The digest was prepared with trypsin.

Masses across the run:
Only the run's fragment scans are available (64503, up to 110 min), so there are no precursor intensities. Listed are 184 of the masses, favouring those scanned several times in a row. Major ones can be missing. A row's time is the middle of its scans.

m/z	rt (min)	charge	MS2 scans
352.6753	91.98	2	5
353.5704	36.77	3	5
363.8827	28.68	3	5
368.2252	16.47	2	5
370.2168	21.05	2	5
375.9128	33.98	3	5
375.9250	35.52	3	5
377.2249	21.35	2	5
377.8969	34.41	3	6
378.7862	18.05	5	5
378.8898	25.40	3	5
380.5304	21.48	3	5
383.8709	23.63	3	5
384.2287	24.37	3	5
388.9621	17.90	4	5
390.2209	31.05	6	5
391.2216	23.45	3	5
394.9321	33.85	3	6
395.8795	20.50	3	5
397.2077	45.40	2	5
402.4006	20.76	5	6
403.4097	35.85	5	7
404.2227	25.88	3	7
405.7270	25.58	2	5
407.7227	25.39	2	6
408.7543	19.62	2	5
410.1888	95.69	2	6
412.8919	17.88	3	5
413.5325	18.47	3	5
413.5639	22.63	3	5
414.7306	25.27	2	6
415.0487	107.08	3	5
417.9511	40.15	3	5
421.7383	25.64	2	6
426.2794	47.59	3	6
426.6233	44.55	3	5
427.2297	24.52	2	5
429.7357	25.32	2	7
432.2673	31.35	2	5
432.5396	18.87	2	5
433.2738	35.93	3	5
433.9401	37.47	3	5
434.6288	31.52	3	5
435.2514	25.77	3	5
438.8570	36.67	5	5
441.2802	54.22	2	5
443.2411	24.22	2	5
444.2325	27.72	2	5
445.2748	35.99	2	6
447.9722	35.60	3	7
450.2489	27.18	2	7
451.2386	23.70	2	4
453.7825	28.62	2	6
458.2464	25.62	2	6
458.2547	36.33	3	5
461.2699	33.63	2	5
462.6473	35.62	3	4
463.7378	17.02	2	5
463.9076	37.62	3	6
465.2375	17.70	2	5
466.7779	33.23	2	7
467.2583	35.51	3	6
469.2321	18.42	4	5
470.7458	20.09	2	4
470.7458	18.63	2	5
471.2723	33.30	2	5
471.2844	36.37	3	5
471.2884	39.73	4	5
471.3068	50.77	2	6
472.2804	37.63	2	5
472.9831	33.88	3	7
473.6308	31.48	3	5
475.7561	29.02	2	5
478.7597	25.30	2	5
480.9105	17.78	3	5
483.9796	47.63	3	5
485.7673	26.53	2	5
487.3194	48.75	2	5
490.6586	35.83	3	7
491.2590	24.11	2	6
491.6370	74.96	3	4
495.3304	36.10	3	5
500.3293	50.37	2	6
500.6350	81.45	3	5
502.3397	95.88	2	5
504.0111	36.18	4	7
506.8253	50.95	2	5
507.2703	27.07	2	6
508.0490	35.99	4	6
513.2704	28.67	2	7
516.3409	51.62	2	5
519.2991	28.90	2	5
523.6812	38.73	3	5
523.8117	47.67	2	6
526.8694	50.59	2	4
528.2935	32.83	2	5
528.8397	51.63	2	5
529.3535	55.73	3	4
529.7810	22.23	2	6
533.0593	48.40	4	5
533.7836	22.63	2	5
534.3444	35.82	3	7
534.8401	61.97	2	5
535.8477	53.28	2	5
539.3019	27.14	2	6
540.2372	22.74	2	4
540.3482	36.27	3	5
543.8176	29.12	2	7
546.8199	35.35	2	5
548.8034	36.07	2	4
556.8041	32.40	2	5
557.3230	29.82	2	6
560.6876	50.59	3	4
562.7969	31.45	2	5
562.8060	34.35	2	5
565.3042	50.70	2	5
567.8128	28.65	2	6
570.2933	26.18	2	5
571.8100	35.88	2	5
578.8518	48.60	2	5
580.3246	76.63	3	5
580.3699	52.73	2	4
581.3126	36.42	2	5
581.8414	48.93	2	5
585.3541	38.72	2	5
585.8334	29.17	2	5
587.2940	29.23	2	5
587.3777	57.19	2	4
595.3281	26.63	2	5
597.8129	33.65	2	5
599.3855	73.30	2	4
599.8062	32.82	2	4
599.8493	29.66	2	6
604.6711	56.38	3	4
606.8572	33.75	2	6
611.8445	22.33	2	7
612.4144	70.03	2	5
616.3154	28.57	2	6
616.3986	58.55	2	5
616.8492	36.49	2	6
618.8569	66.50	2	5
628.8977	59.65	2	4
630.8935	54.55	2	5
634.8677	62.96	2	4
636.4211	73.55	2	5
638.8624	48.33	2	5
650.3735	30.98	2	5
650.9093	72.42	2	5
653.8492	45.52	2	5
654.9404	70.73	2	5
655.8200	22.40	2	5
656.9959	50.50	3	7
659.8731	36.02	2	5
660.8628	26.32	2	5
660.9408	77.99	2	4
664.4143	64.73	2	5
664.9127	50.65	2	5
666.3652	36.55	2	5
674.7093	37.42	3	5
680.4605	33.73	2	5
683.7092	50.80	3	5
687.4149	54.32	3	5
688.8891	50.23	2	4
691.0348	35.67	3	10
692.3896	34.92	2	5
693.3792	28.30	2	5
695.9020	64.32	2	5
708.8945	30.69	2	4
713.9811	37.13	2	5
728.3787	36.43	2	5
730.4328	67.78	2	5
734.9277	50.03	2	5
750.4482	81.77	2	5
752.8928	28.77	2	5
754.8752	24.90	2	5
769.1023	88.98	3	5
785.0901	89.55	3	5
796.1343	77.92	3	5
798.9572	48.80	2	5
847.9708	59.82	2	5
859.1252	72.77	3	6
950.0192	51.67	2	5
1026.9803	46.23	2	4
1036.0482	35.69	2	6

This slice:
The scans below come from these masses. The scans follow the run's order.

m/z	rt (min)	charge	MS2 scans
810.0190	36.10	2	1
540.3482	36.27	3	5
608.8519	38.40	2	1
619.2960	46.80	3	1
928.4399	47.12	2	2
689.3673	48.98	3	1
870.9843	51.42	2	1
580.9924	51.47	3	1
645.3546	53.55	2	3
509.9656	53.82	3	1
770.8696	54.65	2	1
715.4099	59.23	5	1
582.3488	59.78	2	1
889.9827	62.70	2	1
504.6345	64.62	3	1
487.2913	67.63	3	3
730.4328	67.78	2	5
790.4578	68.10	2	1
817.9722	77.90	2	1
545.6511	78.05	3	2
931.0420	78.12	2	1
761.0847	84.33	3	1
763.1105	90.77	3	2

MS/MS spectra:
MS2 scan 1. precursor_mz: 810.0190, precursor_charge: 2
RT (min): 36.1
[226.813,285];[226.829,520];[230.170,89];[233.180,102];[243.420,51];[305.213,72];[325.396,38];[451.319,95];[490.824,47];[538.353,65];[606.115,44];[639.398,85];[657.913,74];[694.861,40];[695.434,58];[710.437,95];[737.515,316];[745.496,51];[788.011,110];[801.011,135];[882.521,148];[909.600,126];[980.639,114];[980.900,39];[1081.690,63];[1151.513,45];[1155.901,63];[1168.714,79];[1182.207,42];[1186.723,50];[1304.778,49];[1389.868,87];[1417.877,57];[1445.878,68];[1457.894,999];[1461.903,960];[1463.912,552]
Potential peptides:
1. [+304.2071]-K[+304.2071]ATATSK[+304.2071]: high
Peak annotations:
mz,ion
451.32,y1
538.35,y2
639.40,y3
710.44,y4
882.52,y6
737.52,b1
909.60,b3
980.64,b4
490.82,b4++
1081.69,b5
1168.71,b6
801.01,p-H2O++
305.21,cleaved tag

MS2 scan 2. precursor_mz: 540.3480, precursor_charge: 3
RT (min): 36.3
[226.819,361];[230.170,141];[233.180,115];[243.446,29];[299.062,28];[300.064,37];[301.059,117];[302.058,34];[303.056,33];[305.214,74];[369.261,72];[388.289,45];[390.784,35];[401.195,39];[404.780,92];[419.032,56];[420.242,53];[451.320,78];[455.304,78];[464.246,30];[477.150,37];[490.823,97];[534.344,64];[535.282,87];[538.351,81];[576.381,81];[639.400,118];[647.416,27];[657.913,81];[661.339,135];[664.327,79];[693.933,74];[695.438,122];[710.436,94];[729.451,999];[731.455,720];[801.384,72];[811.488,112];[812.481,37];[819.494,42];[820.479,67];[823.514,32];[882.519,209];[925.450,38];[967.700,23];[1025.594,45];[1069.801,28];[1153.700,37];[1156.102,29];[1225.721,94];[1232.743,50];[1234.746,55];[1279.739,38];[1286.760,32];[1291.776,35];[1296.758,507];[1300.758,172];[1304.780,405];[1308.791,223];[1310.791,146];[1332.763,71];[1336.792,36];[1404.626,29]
Same neutral mass as scan 1, in a different charge state and at about the same time. The peaks in common include that scan's b4++, y1, y2, y3, y4 and y6.
Potential peptides:
1. [+304.2071]-K[+304.2071]ATATSK[+304.2071]: high
Peak annotations:
mz,ion
451.32,y1
538.35,y2
639.40,y3
710.44,y4
811.49,y5
882.52,y6
369.26,b1++
404.78,b2++
455.30,b3++
490.82,b4++
534.34,p-H2O+++
305.21,cleaved tag
Likely interfering peptide: [+304.2071]-TATIEHEATTSR/3 at m/z 540.95, with y4 464.25, y5 535.28, y6 664.33, y7 801.38, b5 820.48

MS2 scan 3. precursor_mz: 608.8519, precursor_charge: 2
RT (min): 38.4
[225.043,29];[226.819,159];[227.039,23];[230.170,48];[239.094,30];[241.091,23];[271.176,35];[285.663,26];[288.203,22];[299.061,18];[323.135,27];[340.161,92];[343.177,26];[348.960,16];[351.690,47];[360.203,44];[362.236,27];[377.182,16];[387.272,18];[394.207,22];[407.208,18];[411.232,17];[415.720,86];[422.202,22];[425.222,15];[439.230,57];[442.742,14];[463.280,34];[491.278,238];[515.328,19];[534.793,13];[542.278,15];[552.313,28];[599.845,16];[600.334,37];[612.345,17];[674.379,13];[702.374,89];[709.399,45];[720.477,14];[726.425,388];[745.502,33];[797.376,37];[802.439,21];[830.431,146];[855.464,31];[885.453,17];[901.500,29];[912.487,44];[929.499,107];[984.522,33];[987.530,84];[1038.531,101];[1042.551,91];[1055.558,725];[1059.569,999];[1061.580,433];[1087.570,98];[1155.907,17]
Potential peptides:
1. [+304.2071]-GEPNQVIR: high
Peak annotations:
mz,ion
288.20,y2
387.27,y3
515.33,y4
726.43,y6
855.46,y7
362.24,b1
491.28,b2
702.37,b4
830.43,b5
929.50,b6
271.18,y2-NH3
612.35,y5-NH3
709.40,y6-NH3
463.28,a2
674.38,a4
802.44,a5
901.50,a6
599.85,p-H2O++
600.33,p-NH3++
340.16,PNQ internal
439.23,PNQV internal
552.31,PNQVI internal

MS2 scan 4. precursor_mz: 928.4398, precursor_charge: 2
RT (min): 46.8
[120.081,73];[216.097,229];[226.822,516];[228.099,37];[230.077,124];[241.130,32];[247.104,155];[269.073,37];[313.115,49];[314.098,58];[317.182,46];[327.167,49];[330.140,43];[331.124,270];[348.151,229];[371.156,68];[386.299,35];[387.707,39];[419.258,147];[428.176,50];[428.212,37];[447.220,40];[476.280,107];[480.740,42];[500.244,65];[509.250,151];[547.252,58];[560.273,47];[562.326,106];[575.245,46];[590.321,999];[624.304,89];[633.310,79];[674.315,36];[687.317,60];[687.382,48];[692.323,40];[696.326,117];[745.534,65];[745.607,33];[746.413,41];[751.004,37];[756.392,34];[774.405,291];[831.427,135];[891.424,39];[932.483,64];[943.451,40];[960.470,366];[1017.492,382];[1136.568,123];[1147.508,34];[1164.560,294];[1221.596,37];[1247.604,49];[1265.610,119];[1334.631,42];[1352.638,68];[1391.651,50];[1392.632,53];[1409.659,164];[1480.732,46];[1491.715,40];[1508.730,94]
Potential peptides:
1. [+304.2071]-NGNPSGEGFTSGVTNN: high
Peak annotations:
mz,ion
247.10,y2
348.15,y3
447.22,y4
692.32,y7
419.26,b1
476.28,b2
590.32,b3
774.41,b5
831.43,b6
960.47,b7
1017.49,b8
1164.56,b9
1265.61,b10
1352.64,b11
1409.66,b12
1508.73,b13
230.08,y2-NH3
330.14,y3-H2O
331.12,y3-NH3
674.32,y7-H2O
756.39,b5-H2O
943.45,b7-NH3
1247.60,b10-H2O
1334.63,b11-H2O
1391.65,b12-H2O
1392.63,b12-NH3
1491.72,b13-NH3
562.33,a3
746.41,a5
1136.57,a9
1480.73,a13
216.10,TN internal
371.16,PSGE internal
428.18,PSGEG internal
575.25,PSGEGF internal
120.08,immonium F

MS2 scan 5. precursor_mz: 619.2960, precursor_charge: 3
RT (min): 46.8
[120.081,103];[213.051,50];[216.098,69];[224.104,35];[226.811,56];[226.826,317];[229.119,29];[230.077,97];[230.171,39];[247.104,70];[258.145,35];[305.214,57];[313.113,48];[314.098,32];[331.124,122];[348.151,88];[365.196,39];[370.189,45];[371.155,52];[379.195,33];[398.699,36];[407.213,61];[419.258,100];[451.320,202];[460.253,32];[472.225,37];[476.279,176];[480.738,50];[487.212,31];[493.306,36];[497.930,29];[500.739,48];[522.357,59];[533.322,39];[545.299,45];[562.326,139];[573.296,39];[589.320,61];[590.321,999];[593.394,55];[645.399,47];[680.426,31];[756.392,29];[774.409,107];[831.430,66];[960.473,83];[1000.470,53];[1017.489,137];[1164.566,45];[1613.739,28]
The same neutral mass as scan 4, at another charge and at about the same time. Recurring here: that scan's b3, b5, b6, b7, b8, b9, y2 and y3.
Potential peptides:
1. [+304.2071]-NGNPSGEGFTSGVTNN: high
Peak annotations:
mz,ion
247.10,y2
348.15,y3
419.26,b1
476.28,b2
590.32,b3
774.41,b5
831.43,b6
960.47,b7
1017.49,b8
1164.57,b9
230.08,y2-NH3
331.12,y3-NH3
487.21,y5-NH3
573.30,b3-NH3
756.39,b5-H2O
1000.47,b8-NH3
562.33,a3
216.10,TN internal
258.15,GVT internal
371.16,PSGE internal
120.08,immonium F
305.21,cleaved tag

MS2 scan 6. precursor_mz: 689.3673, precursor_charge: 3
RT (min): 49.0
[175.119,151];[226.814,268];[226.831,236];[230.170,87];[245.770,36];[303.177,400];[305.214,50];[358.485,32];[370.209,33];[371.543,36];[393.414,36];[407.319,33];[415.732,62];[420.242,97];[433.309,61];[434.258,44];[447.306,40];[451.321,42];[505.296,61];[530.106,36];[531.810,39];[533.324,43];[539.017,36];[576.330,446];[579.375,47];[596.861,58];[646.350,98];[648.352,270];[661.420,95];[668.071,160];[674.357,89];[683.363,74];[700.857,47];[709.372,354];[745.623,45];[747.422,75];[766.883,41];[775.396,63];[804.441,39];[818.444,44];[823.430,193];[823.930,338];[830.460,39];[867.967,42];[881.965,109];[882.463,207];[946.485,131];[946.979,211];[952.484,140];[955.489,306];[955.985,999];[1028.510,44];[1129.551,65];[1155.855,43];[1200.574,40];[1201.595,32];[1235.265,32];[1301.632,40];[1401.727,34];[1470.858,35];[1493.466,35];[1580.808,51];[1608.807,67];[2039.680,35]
Potential peptides:
1. [+304.2071]-DLDVTATNRETLEQR as its M+1 isotope: high
Peak annotations:
mz,ion
175.12,y1
303.18,y2
646.35,y5
775.40,y6
709.37,y12++
766.88,y13++
823.43,y14++
420.24,b1
533.32,b2
648.35,b3
747.42,b4
881.97,b13++
1028.51,y8-NH3
1129.55,y9-NH3
700.86,y12-NH3++
830.46,b5-H2O
1401.73,b10-H2O
683.36,p-NH3+++
305.21,cleaved tag
823.93,y14++ iso1
882.46,b13++ iso1

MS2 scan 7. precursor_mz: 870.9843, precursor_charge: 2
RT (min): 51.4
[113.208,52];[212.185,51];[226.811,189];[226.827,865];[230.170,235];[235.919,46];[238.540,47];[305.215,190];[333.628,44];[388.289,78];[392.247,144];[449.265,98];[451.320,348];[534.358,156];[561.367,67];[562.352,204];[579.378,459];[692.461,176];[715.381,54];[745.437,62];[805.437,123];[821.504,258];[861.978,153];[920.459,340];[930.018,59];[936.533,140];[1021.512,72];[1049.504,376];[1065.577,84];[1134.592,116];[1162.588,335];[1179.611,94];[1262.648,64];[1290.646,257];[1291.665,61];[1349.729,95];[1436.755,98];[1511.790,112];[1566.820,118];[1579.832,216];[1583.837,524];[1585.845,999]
Potential peptides:
1. [+304.2071]-SGLNEDEIQK[+304.2071]: high
Peak annotations:
mz,ion
451.32,y1
579.38,y2
692.46,y3
821.50,y4
936.53,y5
1065.58,y6
1179.61,y7
1349.73,y9
392.25,b1
449.27,b2
562.35,b3
805.44,b5
920.46,b6
1049.50,b7
1162.59,b8
1290.65,b9
561.37,y2-H2O
534.36,a3
1021.51,a7
1134.59,a8
1262.65,a9
861.98,p-H2O++
305.22,cleaved tag

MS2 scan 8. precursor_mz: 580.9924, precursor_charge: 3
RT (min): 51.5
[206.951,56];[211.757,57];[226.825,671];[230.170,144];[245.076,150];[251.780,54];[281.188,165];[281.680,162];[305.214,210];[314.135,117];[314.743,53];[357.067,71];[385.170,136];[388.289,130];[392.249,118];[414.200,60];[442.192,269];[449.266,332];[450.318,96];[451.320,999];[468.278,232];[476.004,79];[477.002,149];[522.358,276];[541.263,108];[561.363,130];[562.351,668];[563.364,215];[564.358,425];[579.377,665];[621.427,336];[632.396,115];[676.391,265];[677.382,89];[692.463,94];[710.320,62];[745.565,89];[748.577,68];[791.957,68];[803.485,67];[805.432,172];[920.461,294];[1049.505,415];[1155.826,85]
The same neutral mass as scan 7, at another charge and at about the same time. Recurring here: that scan's b2, b3, b5, b6, b7, y1, y2 and y3.
Potential peptides:
1. [+304.2071]-SGLNEDEIQK[+304.2071]: high
Peak annotations:
mz,ion
451.32,y1
579.38,y2
692.46,y3
392.25,b1
449.27,b2
562.35,b3
676.39,b4
805.43,b5
920.46,b6
1049.51,b7
561.36,y2-H2O
281.68,y2-NH3++
803.49,y4-H2O
245.08,ED internal
414.20,GLNE internal
305.21,cleaved tag

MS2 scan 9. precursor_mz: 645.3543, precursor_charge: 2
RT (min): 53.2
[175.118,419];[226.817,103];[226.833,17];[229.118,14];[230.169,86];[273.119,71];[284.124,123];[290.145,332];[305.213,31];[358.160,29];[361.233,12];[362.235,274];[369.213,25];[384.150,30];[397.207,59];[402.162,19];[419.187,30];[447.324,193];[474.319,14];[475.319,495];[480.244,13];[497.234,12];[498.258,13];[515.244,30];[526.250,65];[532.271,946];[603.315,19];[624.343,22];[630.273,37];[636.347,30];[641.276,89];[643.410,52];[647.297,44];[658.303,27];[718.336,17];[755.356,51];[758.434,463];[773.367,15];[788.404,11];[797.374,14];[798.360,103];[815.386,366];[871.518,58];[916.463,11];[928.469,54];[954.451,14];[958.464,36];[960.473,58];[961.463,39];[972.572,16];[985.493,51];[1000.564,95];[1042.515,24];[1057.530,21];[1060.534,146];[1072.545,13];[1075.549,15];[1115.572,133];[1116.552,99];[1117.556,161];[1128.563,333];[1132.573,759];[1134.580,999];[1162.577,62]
Potential peptides:
1. [+304.2071]-GIPADLEDR: high
Peak annotations:
mz,ion
175.12,y1
290.15,y2
419.19,y3
532.27,y4
647.30,y5
718.34,y6
815.39,y7
928.47,y8
362.24,b1
475.32,b2
643.41,b4
758.43,b5
871.52,b6
1000.56,b7
273.12,y2-NH3
402.16,y3-NH3
515.24,y4-NH3
630.27,y5-NH3
797.37,y7-H2O
798.36,y7-NH3
447.32,a2
972.57,a7
636.35,p-H2O++
229.12,DL internal
284.12,PAD internal
358.16,DLE internal
397.21,IPAD internal
526.25,PADLE internal
641.28,PADLED internal
305.21,cleaved tag

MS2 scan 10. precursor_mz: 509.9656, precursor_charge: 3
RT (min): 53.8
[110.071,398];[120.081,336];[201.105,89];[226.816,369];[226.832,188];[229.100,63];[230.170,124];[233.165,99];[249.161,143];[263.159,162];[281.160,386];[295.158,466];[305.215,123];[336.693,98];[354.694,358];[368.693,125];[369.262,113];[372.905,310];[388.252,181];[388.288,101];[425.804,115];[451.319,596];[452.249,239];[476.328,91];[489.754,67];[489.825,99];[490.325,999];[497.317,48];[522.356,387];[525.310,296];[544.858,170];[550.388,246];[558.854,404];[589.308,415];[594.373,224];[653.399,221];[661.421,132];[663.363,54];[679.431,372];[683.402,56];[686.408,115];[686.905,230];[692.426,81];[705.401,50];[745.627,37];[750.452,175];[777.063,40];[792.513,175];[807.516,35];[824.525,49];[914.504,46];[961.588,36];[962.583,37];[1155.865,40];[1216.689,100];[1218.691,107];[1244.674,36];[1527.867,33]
Potential peptides:
1. [+304.2071]-M[+15.9949]HFIEVK[+304.2071]: high
Peak annotations:
mz,ion
451.32,y1
550.39,y2
679.43,y3
792.51,y4
452.25,b1
589.31,b2
295.16,b2++
368.69,b3++
489.75,b5++
661.42,y3-H2O
388.25,y4-NH3++
525.31,b2-CH4SO
914.50,b5-CH4SO
110.07,immonium H
120.08,immonium F
305.22,cleaved tag

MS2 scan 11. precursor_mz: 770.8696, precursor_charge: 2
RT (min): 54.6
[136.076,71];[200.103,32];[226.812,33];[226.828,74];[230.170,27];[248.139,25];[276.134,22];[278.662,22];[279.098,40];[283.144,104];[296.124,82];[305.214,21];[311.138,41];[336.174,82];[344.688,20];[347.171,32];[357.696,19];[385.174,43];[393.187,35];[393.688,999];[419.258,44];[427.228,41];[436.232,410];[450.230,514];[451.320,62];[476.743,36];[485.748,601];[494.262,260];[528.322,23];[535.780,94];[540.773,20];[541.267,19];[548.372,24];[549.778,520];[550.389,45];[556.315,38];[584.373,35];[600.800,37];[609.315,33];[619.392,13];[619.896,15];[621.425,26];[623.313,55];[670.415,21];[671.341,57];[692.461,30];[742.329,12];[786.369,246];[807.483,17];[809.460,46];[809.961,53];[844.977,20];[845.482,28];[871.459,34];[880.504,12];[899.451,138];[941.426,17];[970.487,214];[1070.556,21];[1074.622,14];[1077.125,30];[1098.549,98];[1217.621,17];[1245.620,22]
Potential peptides:
1. [+304.2071]-NHDDIAQFYN: high
Peak annotations:
mz,ion
296.12,y2
419.26,b1
556.32,b2
671.34,b3
786.37,b4
899.45,b5
450.23,b5++
970.49,b6
485.75,b6++
1098.55,b7
549.78,b7++
1245.62,b8
623.31,b8++
279.10,y2-NH3
476.74,b6-H2O++
540.77,b7-H2O++
541.27,b7-NH3++
528.32,a2
871.46,a5
1070.56,a7
1217.62,a8
200.10,AQ internal
248.14,QF-CO internal
276.13,QF internal
283.14,FY-CO internal
311.14,FY internal
347.17,AQF internal
136.08,immonium Y
305.21,cleaved tag

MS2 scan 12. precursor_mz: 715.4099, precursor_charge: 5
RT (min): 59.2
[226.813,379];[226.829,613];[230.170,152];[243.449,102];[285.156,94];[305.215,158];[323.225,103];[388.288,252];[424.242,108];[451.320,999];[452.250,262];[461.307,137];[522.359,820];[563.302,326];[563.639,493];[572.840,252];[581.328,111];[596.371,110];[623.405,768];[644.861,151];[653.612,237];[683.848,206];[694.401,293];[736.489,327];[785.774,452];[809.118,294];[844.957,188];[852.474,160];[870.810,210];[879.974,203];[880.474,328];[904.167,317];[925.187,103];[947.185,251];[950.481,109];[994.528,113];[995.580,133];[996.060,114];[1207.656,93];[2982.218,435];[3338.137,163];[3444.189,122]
Potential peptides:
1. [+304.2071]-M[+15.9949]PYK[+304.2071]GSVENGAYK[+304.2071]AQGVQLTAK[+304.2071]: high
Peak annotations:
mz,ion
451.32,y1
522.36,y2
623.41,y3
736.49,y4
452.25,b1
572.84,b4++
644.86,b6++
694.40,b7++
879.97,b11++
809.12,b14+++
870.81,b16+++
285.16,QGV internal
596.37,YK[+304.2071] internal
305.22,cleaved tag
880.47,b11++ iso1

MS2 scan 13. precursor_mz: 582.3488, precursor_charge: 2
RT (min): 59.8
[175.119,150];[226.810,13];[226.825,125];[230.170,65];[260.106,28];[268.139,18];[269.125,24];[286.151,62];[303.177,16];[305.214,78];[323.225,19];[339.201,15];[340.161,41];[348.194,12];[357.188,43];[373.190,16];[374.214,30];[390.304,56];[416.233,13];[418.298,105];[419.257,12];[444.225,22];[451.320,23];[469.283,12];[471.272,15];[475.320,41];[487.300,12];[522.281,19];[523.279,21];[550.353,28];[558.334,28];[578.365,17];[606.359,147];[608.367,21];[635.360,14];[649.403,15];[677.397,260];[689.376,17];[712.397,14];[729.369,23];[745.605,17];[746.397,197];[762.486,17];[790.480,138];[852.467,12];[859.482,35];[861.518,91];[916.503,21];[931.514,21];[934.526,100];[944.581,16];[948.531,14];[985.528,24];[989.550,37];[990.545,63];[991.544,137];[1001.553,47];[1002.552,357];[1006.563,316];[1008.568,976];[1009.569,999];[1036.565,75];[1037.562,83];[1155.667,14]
Potential peptides:
1. [+304.2071]-IGMALAQR: high
Peak annotations:
mz,ion
175.12,y1
303.18,y2
374.21,y3
487.30,y4
558.33,y5
689.38,y6
746.40,y7
418.30,b1
475.32,b2
606.36,b3
677.40,b4
790.48,b5
861.52,b6
286.15,y2-NH3
357.19,y3-NH3
729.37,y7-NH3
390.30,a1
578.37,a3
649.40,a4
762.49,a5
260.11,GMA internal
373.19,GMAL internal
305.21,cleaved tag

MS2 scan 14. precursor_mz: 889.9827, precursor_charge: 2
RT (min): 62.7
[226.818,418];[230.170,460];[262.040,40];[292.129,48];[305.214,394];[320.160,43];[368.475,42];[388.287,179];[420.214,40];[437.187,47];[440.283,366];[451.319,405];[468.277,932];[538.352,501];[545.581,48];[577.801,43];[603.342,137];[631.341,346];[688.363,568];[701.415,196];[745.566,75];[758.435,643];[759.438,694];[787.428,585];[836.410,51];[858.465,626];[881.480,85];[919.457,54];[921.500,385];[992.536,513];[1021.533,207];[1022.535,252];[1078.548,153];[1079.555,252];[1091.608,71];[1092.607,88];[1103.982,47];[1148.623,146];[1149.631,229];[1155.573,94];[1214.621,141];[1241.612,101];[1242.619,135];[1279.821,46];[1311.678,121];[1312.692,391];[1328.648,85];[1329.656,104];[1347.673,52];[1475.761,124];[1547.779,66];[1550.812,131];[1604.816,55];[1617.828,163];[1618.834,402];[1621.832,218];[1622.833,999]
Potential peptides:
1. [+304.2071]-YYGVAYGYSK[+304.2071]: high
Peak annotations:
mz,ion
451.32,y1
538.35,y2
701.42,y3
758.44,y4
921.50,y5
992.54,y6
1091.61,y7
1148.62,y8
1311.68,y9
468.28,b1
631.34,b2
688.36,b3
787.43,b4
858.47,b5
1021.53,b6
1078.55,b7
1241.61,b8
1328.65,b9
440.28,a1
603.34,a2
759.44,a4
881.48,p-NH3++
292.13,AYG internal
320.16,YGV internal
305.21,cleaved tag
1022.54,b6 iso1
1092.61,y7 iso1
1242.62,b8 iso1
1329.66,b9 iso1

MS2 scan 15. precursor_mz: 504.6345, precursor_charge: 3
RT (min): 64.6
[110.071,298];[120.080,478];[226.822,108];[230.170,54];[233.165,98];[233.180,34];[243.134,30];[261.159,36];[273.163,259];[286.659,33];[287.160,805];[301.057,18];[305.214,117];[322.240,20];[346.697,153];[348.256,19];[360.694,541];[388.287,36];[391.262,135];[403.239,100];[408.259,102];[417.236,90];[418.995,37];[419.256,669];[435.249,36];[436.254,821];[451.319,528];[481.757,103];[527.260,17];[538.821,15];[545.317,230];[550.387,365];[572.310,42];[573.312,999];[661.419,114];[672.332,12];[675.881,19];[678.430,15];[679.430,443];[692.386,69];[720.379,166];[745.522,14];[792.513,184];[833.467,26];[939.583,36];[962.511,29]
Compared with scan 10, the neutral mass is about 15.99 Da lighter. The peaks in common include scan 10's y1, y2, y3 and y4. Moved by the same mass, divided by the ion's charge: that scan's b1 to 436.25, b2 to 573.31, b2++ to 287.16, b3++ to 360.69, b5++ to 481.76.
Potential peptides:
1. [+304.2071]-MHFIEVK[+304.2071]: high
Peak annotations:
mz,ion
451.32,y1
550.39,y2
679.43,y3
792.51,y4
939.58,y5
538.82,y6++
436.25,b1
573.31,b2
287.16,b2++
720.38,b3
360.69,b3++
833.47,b4
417.24,b4++
962.51,b5
481.76,b5++
661.42,y3-H2O
408.26,a1
545.32,a2
692.39,a3
233.17,FI-CO internal
243.13,IE internal
261.16,FI internal
527.26,HFIE internal
110.07,immonium H
120.08,immonium F
305.21,cleaved tag

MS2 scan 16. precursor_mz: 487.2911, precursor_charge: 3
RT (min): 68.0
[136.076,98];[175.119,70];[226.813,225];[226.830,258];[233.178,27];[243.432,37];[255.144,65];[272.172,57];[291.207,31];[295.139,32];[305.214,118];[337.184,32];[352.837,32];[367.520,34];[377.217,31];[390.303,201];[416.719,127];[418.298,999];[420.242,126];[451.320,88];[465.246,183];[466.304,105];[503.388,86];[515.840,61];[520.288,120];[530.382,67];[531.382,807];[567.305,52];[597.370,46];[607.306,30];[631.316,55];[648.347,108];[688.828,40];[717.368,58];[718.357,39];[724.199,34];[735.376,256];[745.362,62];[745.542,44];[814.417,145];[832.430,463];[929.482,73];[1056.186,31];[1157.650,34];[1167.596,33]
Potential peptides:
1. [+304.2071]-LIPPSQTFPR: high
Peak annotations:
mz,ion
175.12,y1
272.17,y2
520.29,y4
648.35,y5
735.38,y6
832.43,y7
416.72,y7++
929.48,y8
465.25,y8++
418.30,b1
531.38,b2
255.14,y2-NH3
631.32,y5-NH3
717.37,y6-H2O
718.36,y6-NH3
814.42,y7-H2O
390.30,a1
503.39,a2
305.21,cleaved tag

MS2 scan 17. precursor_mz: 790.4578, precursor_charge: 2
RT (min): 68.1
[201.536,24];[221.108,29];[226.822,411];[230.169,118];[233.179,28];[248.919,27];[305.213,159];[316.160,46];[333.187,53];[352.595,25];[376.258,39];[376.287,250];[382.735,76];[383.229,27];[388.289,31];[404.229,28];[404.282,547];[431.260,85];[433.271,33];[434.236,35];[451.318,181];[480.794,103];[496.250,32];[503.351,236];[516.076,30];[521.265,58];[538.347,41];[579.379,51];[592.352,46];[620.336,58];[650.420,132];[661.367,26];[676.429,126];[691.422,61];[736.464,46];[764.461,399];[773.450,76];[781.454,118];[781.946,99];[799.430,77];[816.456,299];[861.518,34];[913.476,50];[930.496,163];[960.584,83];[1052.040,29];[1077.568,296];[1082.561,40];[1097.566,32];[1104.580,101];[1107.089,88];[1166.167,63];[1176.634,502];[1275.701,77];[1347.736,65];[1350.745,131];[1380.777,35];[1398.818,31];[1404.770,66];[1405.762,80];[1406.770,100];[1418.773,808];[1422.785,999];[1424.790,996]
Potential peptides:
1. [+304.2071]-VVFNPVVSTSAR: high
Peak annotations:
mz,ion
333.19,y3
434.24,y4
521.27,y5
620.34,y6
816.46,y8
930.50,y9
1077.57,y10
1176.63,y11
404.28,b1
503.35,b2
650.42,b3
764.46,b4
861.52,b5
960.58,b6
316.16,y3-NH3
799.43,y8-NH3
913.48,y9-NH3
376.29,a1
736.46,a4
781.45,p-H2O++
781.95,p-NH3++
383.23,PVVS internal
305.21,cleaved tag

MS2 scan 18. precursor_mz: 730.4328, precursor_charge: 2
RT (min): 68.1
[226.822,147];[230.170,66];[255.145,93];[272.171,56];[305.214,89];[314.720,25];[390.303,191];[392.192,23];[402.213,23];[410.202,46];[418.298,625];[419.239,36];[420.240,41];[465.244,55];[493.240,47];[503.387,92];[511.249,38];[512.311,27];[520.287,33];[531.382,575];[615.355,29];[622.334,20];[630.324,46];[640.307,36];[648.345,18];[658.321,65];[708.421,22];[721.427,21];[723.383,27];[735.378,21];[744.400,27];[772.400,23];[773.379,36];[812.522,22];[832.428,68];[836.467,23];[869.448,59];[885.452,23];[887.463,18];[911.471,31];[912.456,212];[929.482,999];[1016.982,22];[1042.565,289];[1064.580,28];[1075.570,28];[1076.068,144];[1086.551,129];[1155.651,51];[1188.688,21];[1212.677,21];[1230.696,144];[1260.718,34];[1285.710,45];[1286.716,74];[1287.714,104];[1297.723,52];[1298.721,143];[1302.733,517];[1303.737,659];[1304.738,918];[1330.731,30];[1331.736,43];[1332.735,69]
Same neutral mass as scan 16, in a different charge state and at about the same time. Recurring here: scan 16's b2, y2, y4, y5, y6, y7, y8 and y8++.
Potential peptides:
1. [+304.2071]-LIPPSQTFPR: high
Peak annotations:
mz,ion
272.17,y2
419.24,y3
520.29,y4
648.35,y5
735.38,y6
832.43,y7
929.48,y8
465.24,y8++
1042.57,y9
418.30,b1
531.38,b2
812.52,b5
1188.69,b8
255.15,y2-NH3
402.21,y3-NH3
911.47,y8-H2O
912.46,y8-NH3
390.30,a1
503.39,a2
721.43,p-H2O++
410.20,PPSQ internal
511.25,PPSQT internal
658.32,PPSQTF internal
305.21,cleaved tag

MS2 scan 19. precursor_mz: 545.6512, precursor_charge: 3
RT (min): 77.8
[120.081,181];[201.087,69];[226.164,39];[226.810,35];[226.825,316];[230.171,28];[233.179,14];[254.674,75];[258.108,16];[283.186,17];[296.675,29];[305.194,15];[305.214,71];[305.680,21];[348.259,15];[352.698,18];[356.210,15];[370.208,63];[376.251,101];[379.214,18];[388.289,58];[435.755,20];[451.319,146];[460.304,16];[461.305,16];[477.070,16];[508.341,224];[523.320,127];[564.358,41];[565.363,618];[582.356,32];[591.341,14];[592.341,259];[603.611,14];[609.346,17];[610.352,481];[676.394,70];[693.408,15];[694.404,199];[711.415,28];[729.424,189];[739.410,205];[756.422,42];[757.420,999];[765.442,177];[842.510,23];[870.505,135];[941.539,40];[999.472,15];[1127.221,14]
Potential peptides:
1. [+304.2071]-AFSFIAEGGK[+304.2071]: high
Peak annotations:
mz,ion
451.32,y1
226.16,y1++
508.34,y2
254.67,y2++
565.36,y3
283.19,y3++
694.40,y4
765.44,y5
376.25,b1
523.32,b2
610.35,b3
757.42,b4
870.51,b5
941.54,b6
676.39,y4-H2O
592.34,b3-H2O
739.41,b4-H2O
348.26,a1
582.36,a3
729.42,a4
842.51,a5
201.09,AE internal
258.11,AEG internal
120.08,immonium F
305.21,cleaved tag

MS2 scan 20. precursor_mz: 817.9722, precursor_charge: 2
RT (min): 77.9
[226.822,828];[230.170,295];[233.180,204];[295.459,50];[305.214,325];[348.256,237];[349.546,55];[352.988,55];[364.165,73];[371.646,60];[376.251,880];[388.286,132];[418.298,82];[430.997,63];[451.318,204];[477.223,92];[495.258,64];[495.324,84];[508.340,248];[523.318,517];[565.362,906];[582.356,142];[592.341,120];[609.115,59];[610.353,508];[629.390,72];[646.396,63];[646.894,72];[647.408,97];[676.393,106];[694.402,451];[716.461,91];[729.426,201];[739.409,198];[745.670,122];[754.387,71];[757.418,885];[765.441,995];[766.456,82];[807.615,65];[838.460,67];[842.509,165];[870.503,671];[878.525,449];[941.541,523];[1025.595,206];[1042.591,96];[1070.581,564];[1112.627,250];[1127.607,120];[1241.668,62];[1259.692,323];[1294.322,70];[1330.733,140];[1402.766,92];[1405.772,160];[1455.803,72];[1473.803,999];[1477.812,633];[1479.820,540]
Same neutral mass as scan 19, in a different charge state and at about the same time. Shared peaks include scan 19's b4, b5, b6, y1, y2, y3, y4 and y5.
Potential peptides:
1. [+304.2071]-AFSFIAEGGK[+304.2071]: high
Peak annotations:
mz,ion
451.32,y1
508.34,y2
565.36,y3
694.40,y4
765.44,y5
878.53,y6
1025.60,y7
1112.63,y8
1259.69,y9
376.25,b1
523.32,b2
610.35,b3
757.42,b4
870.50,b5
941.54,b6
1070.58,b7
1127.61,b8
676.39,y4-H2O
592.34,b3-H2O
739.41,b4-H2O
348.26,a1
495.32,a2
582.36,a3
729.43,a4
842.51,a5
1042.59,a7
495.26,FSFI internal
305.21,cleaved tag

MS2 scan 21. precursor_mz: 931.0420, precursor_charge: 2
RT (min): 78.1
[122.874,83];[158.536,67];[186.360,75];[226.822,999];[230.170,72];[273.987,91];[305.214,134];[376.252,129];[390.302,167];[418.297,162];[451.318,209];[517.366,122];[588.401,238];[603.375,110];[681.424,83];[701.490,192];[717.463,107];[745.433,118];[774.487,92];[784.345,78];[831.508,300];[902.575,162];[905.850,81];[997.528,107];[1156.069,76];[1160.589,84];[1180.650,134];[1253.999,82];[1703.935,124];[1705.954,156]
Potential peptides:
1. [+304.2071]-IVAIYSNDMVK[+304.2071]: high
Peak annotations:
mz,ion
451.32,y1
681.42,y3
997.53,y6
1160.59,y7
418.30,b1
517.37,b2
588.40,b3
701.49,b4
1180.65,b8
390.30,a1
305.21,cleaved tag

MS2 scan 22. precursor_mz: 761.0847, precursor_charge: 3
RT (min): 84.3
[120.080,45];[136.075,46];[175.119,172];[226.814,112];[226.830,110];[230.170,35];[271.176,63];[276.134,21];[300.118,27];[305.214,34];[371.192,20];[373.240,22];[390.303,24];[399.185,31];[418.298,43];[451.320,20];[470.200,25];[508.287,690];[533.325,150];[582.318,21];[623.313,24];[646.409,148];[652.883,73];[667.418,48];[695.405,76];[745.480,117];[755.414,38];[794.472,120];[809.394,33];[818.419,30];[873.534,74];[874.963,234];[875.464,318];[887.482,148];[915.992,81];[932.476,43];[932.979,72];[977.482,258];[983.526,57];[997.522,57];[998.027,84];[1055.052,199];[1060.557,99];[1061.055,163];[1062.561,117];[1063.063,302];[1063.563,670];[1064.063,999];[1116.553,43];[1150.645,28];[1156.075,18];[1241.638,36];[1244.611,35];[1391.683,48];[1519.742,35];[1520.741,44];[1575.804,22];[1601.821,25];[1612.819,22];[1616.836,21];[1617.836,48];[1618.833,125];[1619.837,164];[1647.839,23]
Potential peptides:
1. [+304.2071]-LDLVQFQRPAWDGYLR: high
Peak annotations:
mz,ion
175.12,y1
508.29,y4
623.31,y5
809.39,y6
977.48,y8
818.42,y13++
874.96,y14++
932.48,y15++
418.30,b1
533.33,b2
646.41,b3
745.48,b4
873.53,b5
652.88,b8++
887.48,b12++
915.99,b13++
997.52,b14++
271.18,y2-NH3
1116.55,y9-NH3
1244.61,y10-NH3
1391.68,y11-NH3
1519.74,y12-NH3
1617.84,y13-H2O
390.30,a1
755.41,p-NH3+++
276.13,QF internal
470.20,PAWD internal
120.08,immonium F
136.08,immonium Y
305.21,cleaved tag
875.46,y14++ iso1
932.98,y15++ iso1
998.03,b14++ iso1
1520.74,y12-NH3 iso1

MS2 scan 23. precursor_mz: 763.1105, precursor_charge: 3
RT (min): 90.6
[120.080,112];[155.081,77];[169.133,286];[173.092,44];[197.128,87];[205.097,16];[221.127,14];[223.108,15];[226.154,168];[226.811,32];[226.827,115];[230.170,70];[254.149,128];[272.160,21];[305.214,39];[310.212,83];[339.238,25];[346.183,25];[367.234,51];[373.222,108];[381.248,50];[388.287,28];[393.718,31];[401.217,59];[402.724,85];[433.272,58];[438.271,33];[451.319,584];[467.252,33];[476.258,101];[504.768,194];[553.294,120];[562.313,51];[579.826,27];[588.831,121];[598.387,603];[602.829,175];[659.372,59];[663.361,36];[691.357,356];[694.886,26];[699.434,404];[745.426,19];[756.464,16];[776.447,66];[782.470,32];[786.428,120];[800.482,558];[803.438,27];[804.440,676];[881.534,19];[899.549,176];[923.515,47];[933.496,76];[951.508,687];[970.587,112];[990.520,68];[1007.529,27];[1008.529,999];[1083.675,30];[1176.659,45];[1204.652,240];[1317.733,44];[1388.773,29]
Potential peptides:
1. [+304.2071]-QEEIFGPVLAVTTFK[+304.2071]: high
Peak annotations:
mz,ion
451.32,y1
598.39,y2
699.43,y3
800.48,y4
899.55,y5
970.59,y6
1083.68,y7
433.27,b1
562.31,b2
691.36,b3
804.44,b4
951.51,b5
1008.53,b6
1204.65,b8
1317.73,b9
1388.77,b10
782.47,y4-H2O
881.53,y5-H2O
786.43,b4-H2O
933.50,b5-H2O
990.52,b6-H2O
663.36,a3
776.45,a4
923.52,a5
1176.66,a8
155.08,GP internal
169.13,PV-CO internal
197.13,PV internal
205.10,FG internal
254.15,GPV internal
272.16,AVT internal
310.21,PVL internal
367.23,GPVL internal
381.25,PVLA internal
401.22,FGPV internal
120.08,immonium F
305.21,cleaved tag

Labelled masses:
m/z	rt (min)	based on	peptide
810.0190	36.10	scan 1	[+304.2071]-K[+304.2071]ATATSK[+304.2071]
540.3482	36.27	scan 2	[+304.2071]-K[+304.2071]ATATSK[+304.2071]
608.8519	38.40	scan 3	[+304.2071]-GEPNQVIR
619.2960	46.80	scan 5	[+304.2071]-NGNPSGEGFTSGVTNN
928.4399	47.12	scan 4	[+304.2071]-NGNPSGEGFTSGVTNN
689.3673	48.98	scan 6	[+304.2071]-DLDVTATNRETLEQR as its M+1 isotope
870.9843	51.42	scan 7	[+304.2071]-SGLNEDEIQK[+304.2071]
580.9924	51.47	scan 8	[+304.2071]-SGLNEDEIQK[+304.2071]
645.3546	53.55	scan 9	[+304.2071]-GIPADLEDR
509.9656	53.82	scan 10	[+304.2071]-M[+15.9949]HFIEVK[+304.2071]
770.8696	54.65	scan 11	[+304.2071]-NHDDIAQFYN
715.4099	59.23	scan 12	[+304.2071]-M[+15.9949]PYK[+304.2071]GSVENGAYK[+304.2071]AQGVQLTAK[+304.2071]
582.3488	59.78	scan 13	[+304.2071]-IGMALAQR
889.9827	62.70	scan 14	[+304.2071]-YYGVAYGYSK[+304.2071]
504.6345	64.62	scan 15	[+304.2071]-MHFIEVK[+304.2071]
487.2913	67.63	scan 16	[+304.2071]-LIPPSQTFPR
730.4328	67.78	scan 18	[+304.2071]-LIPPSQTFPR
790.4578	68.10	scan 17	[+304.2071]-VVFNPVVSTSAR
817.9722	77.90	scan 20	[+304.2071]-AFSFIAEGGK[+304.2071]
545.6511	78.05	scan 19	[+304.2071]-AFSFIAEGGK[+304.2071]
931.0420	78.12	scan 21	[+304.2071]-IVAIYSNDMVK[+304.2071]
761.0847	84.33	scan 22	[+304.2071]-LDLVQFQRPAWDGYLR
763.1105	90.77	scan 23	[+304.2071]-QEEIFGPVLAVTTFK[+304.2071]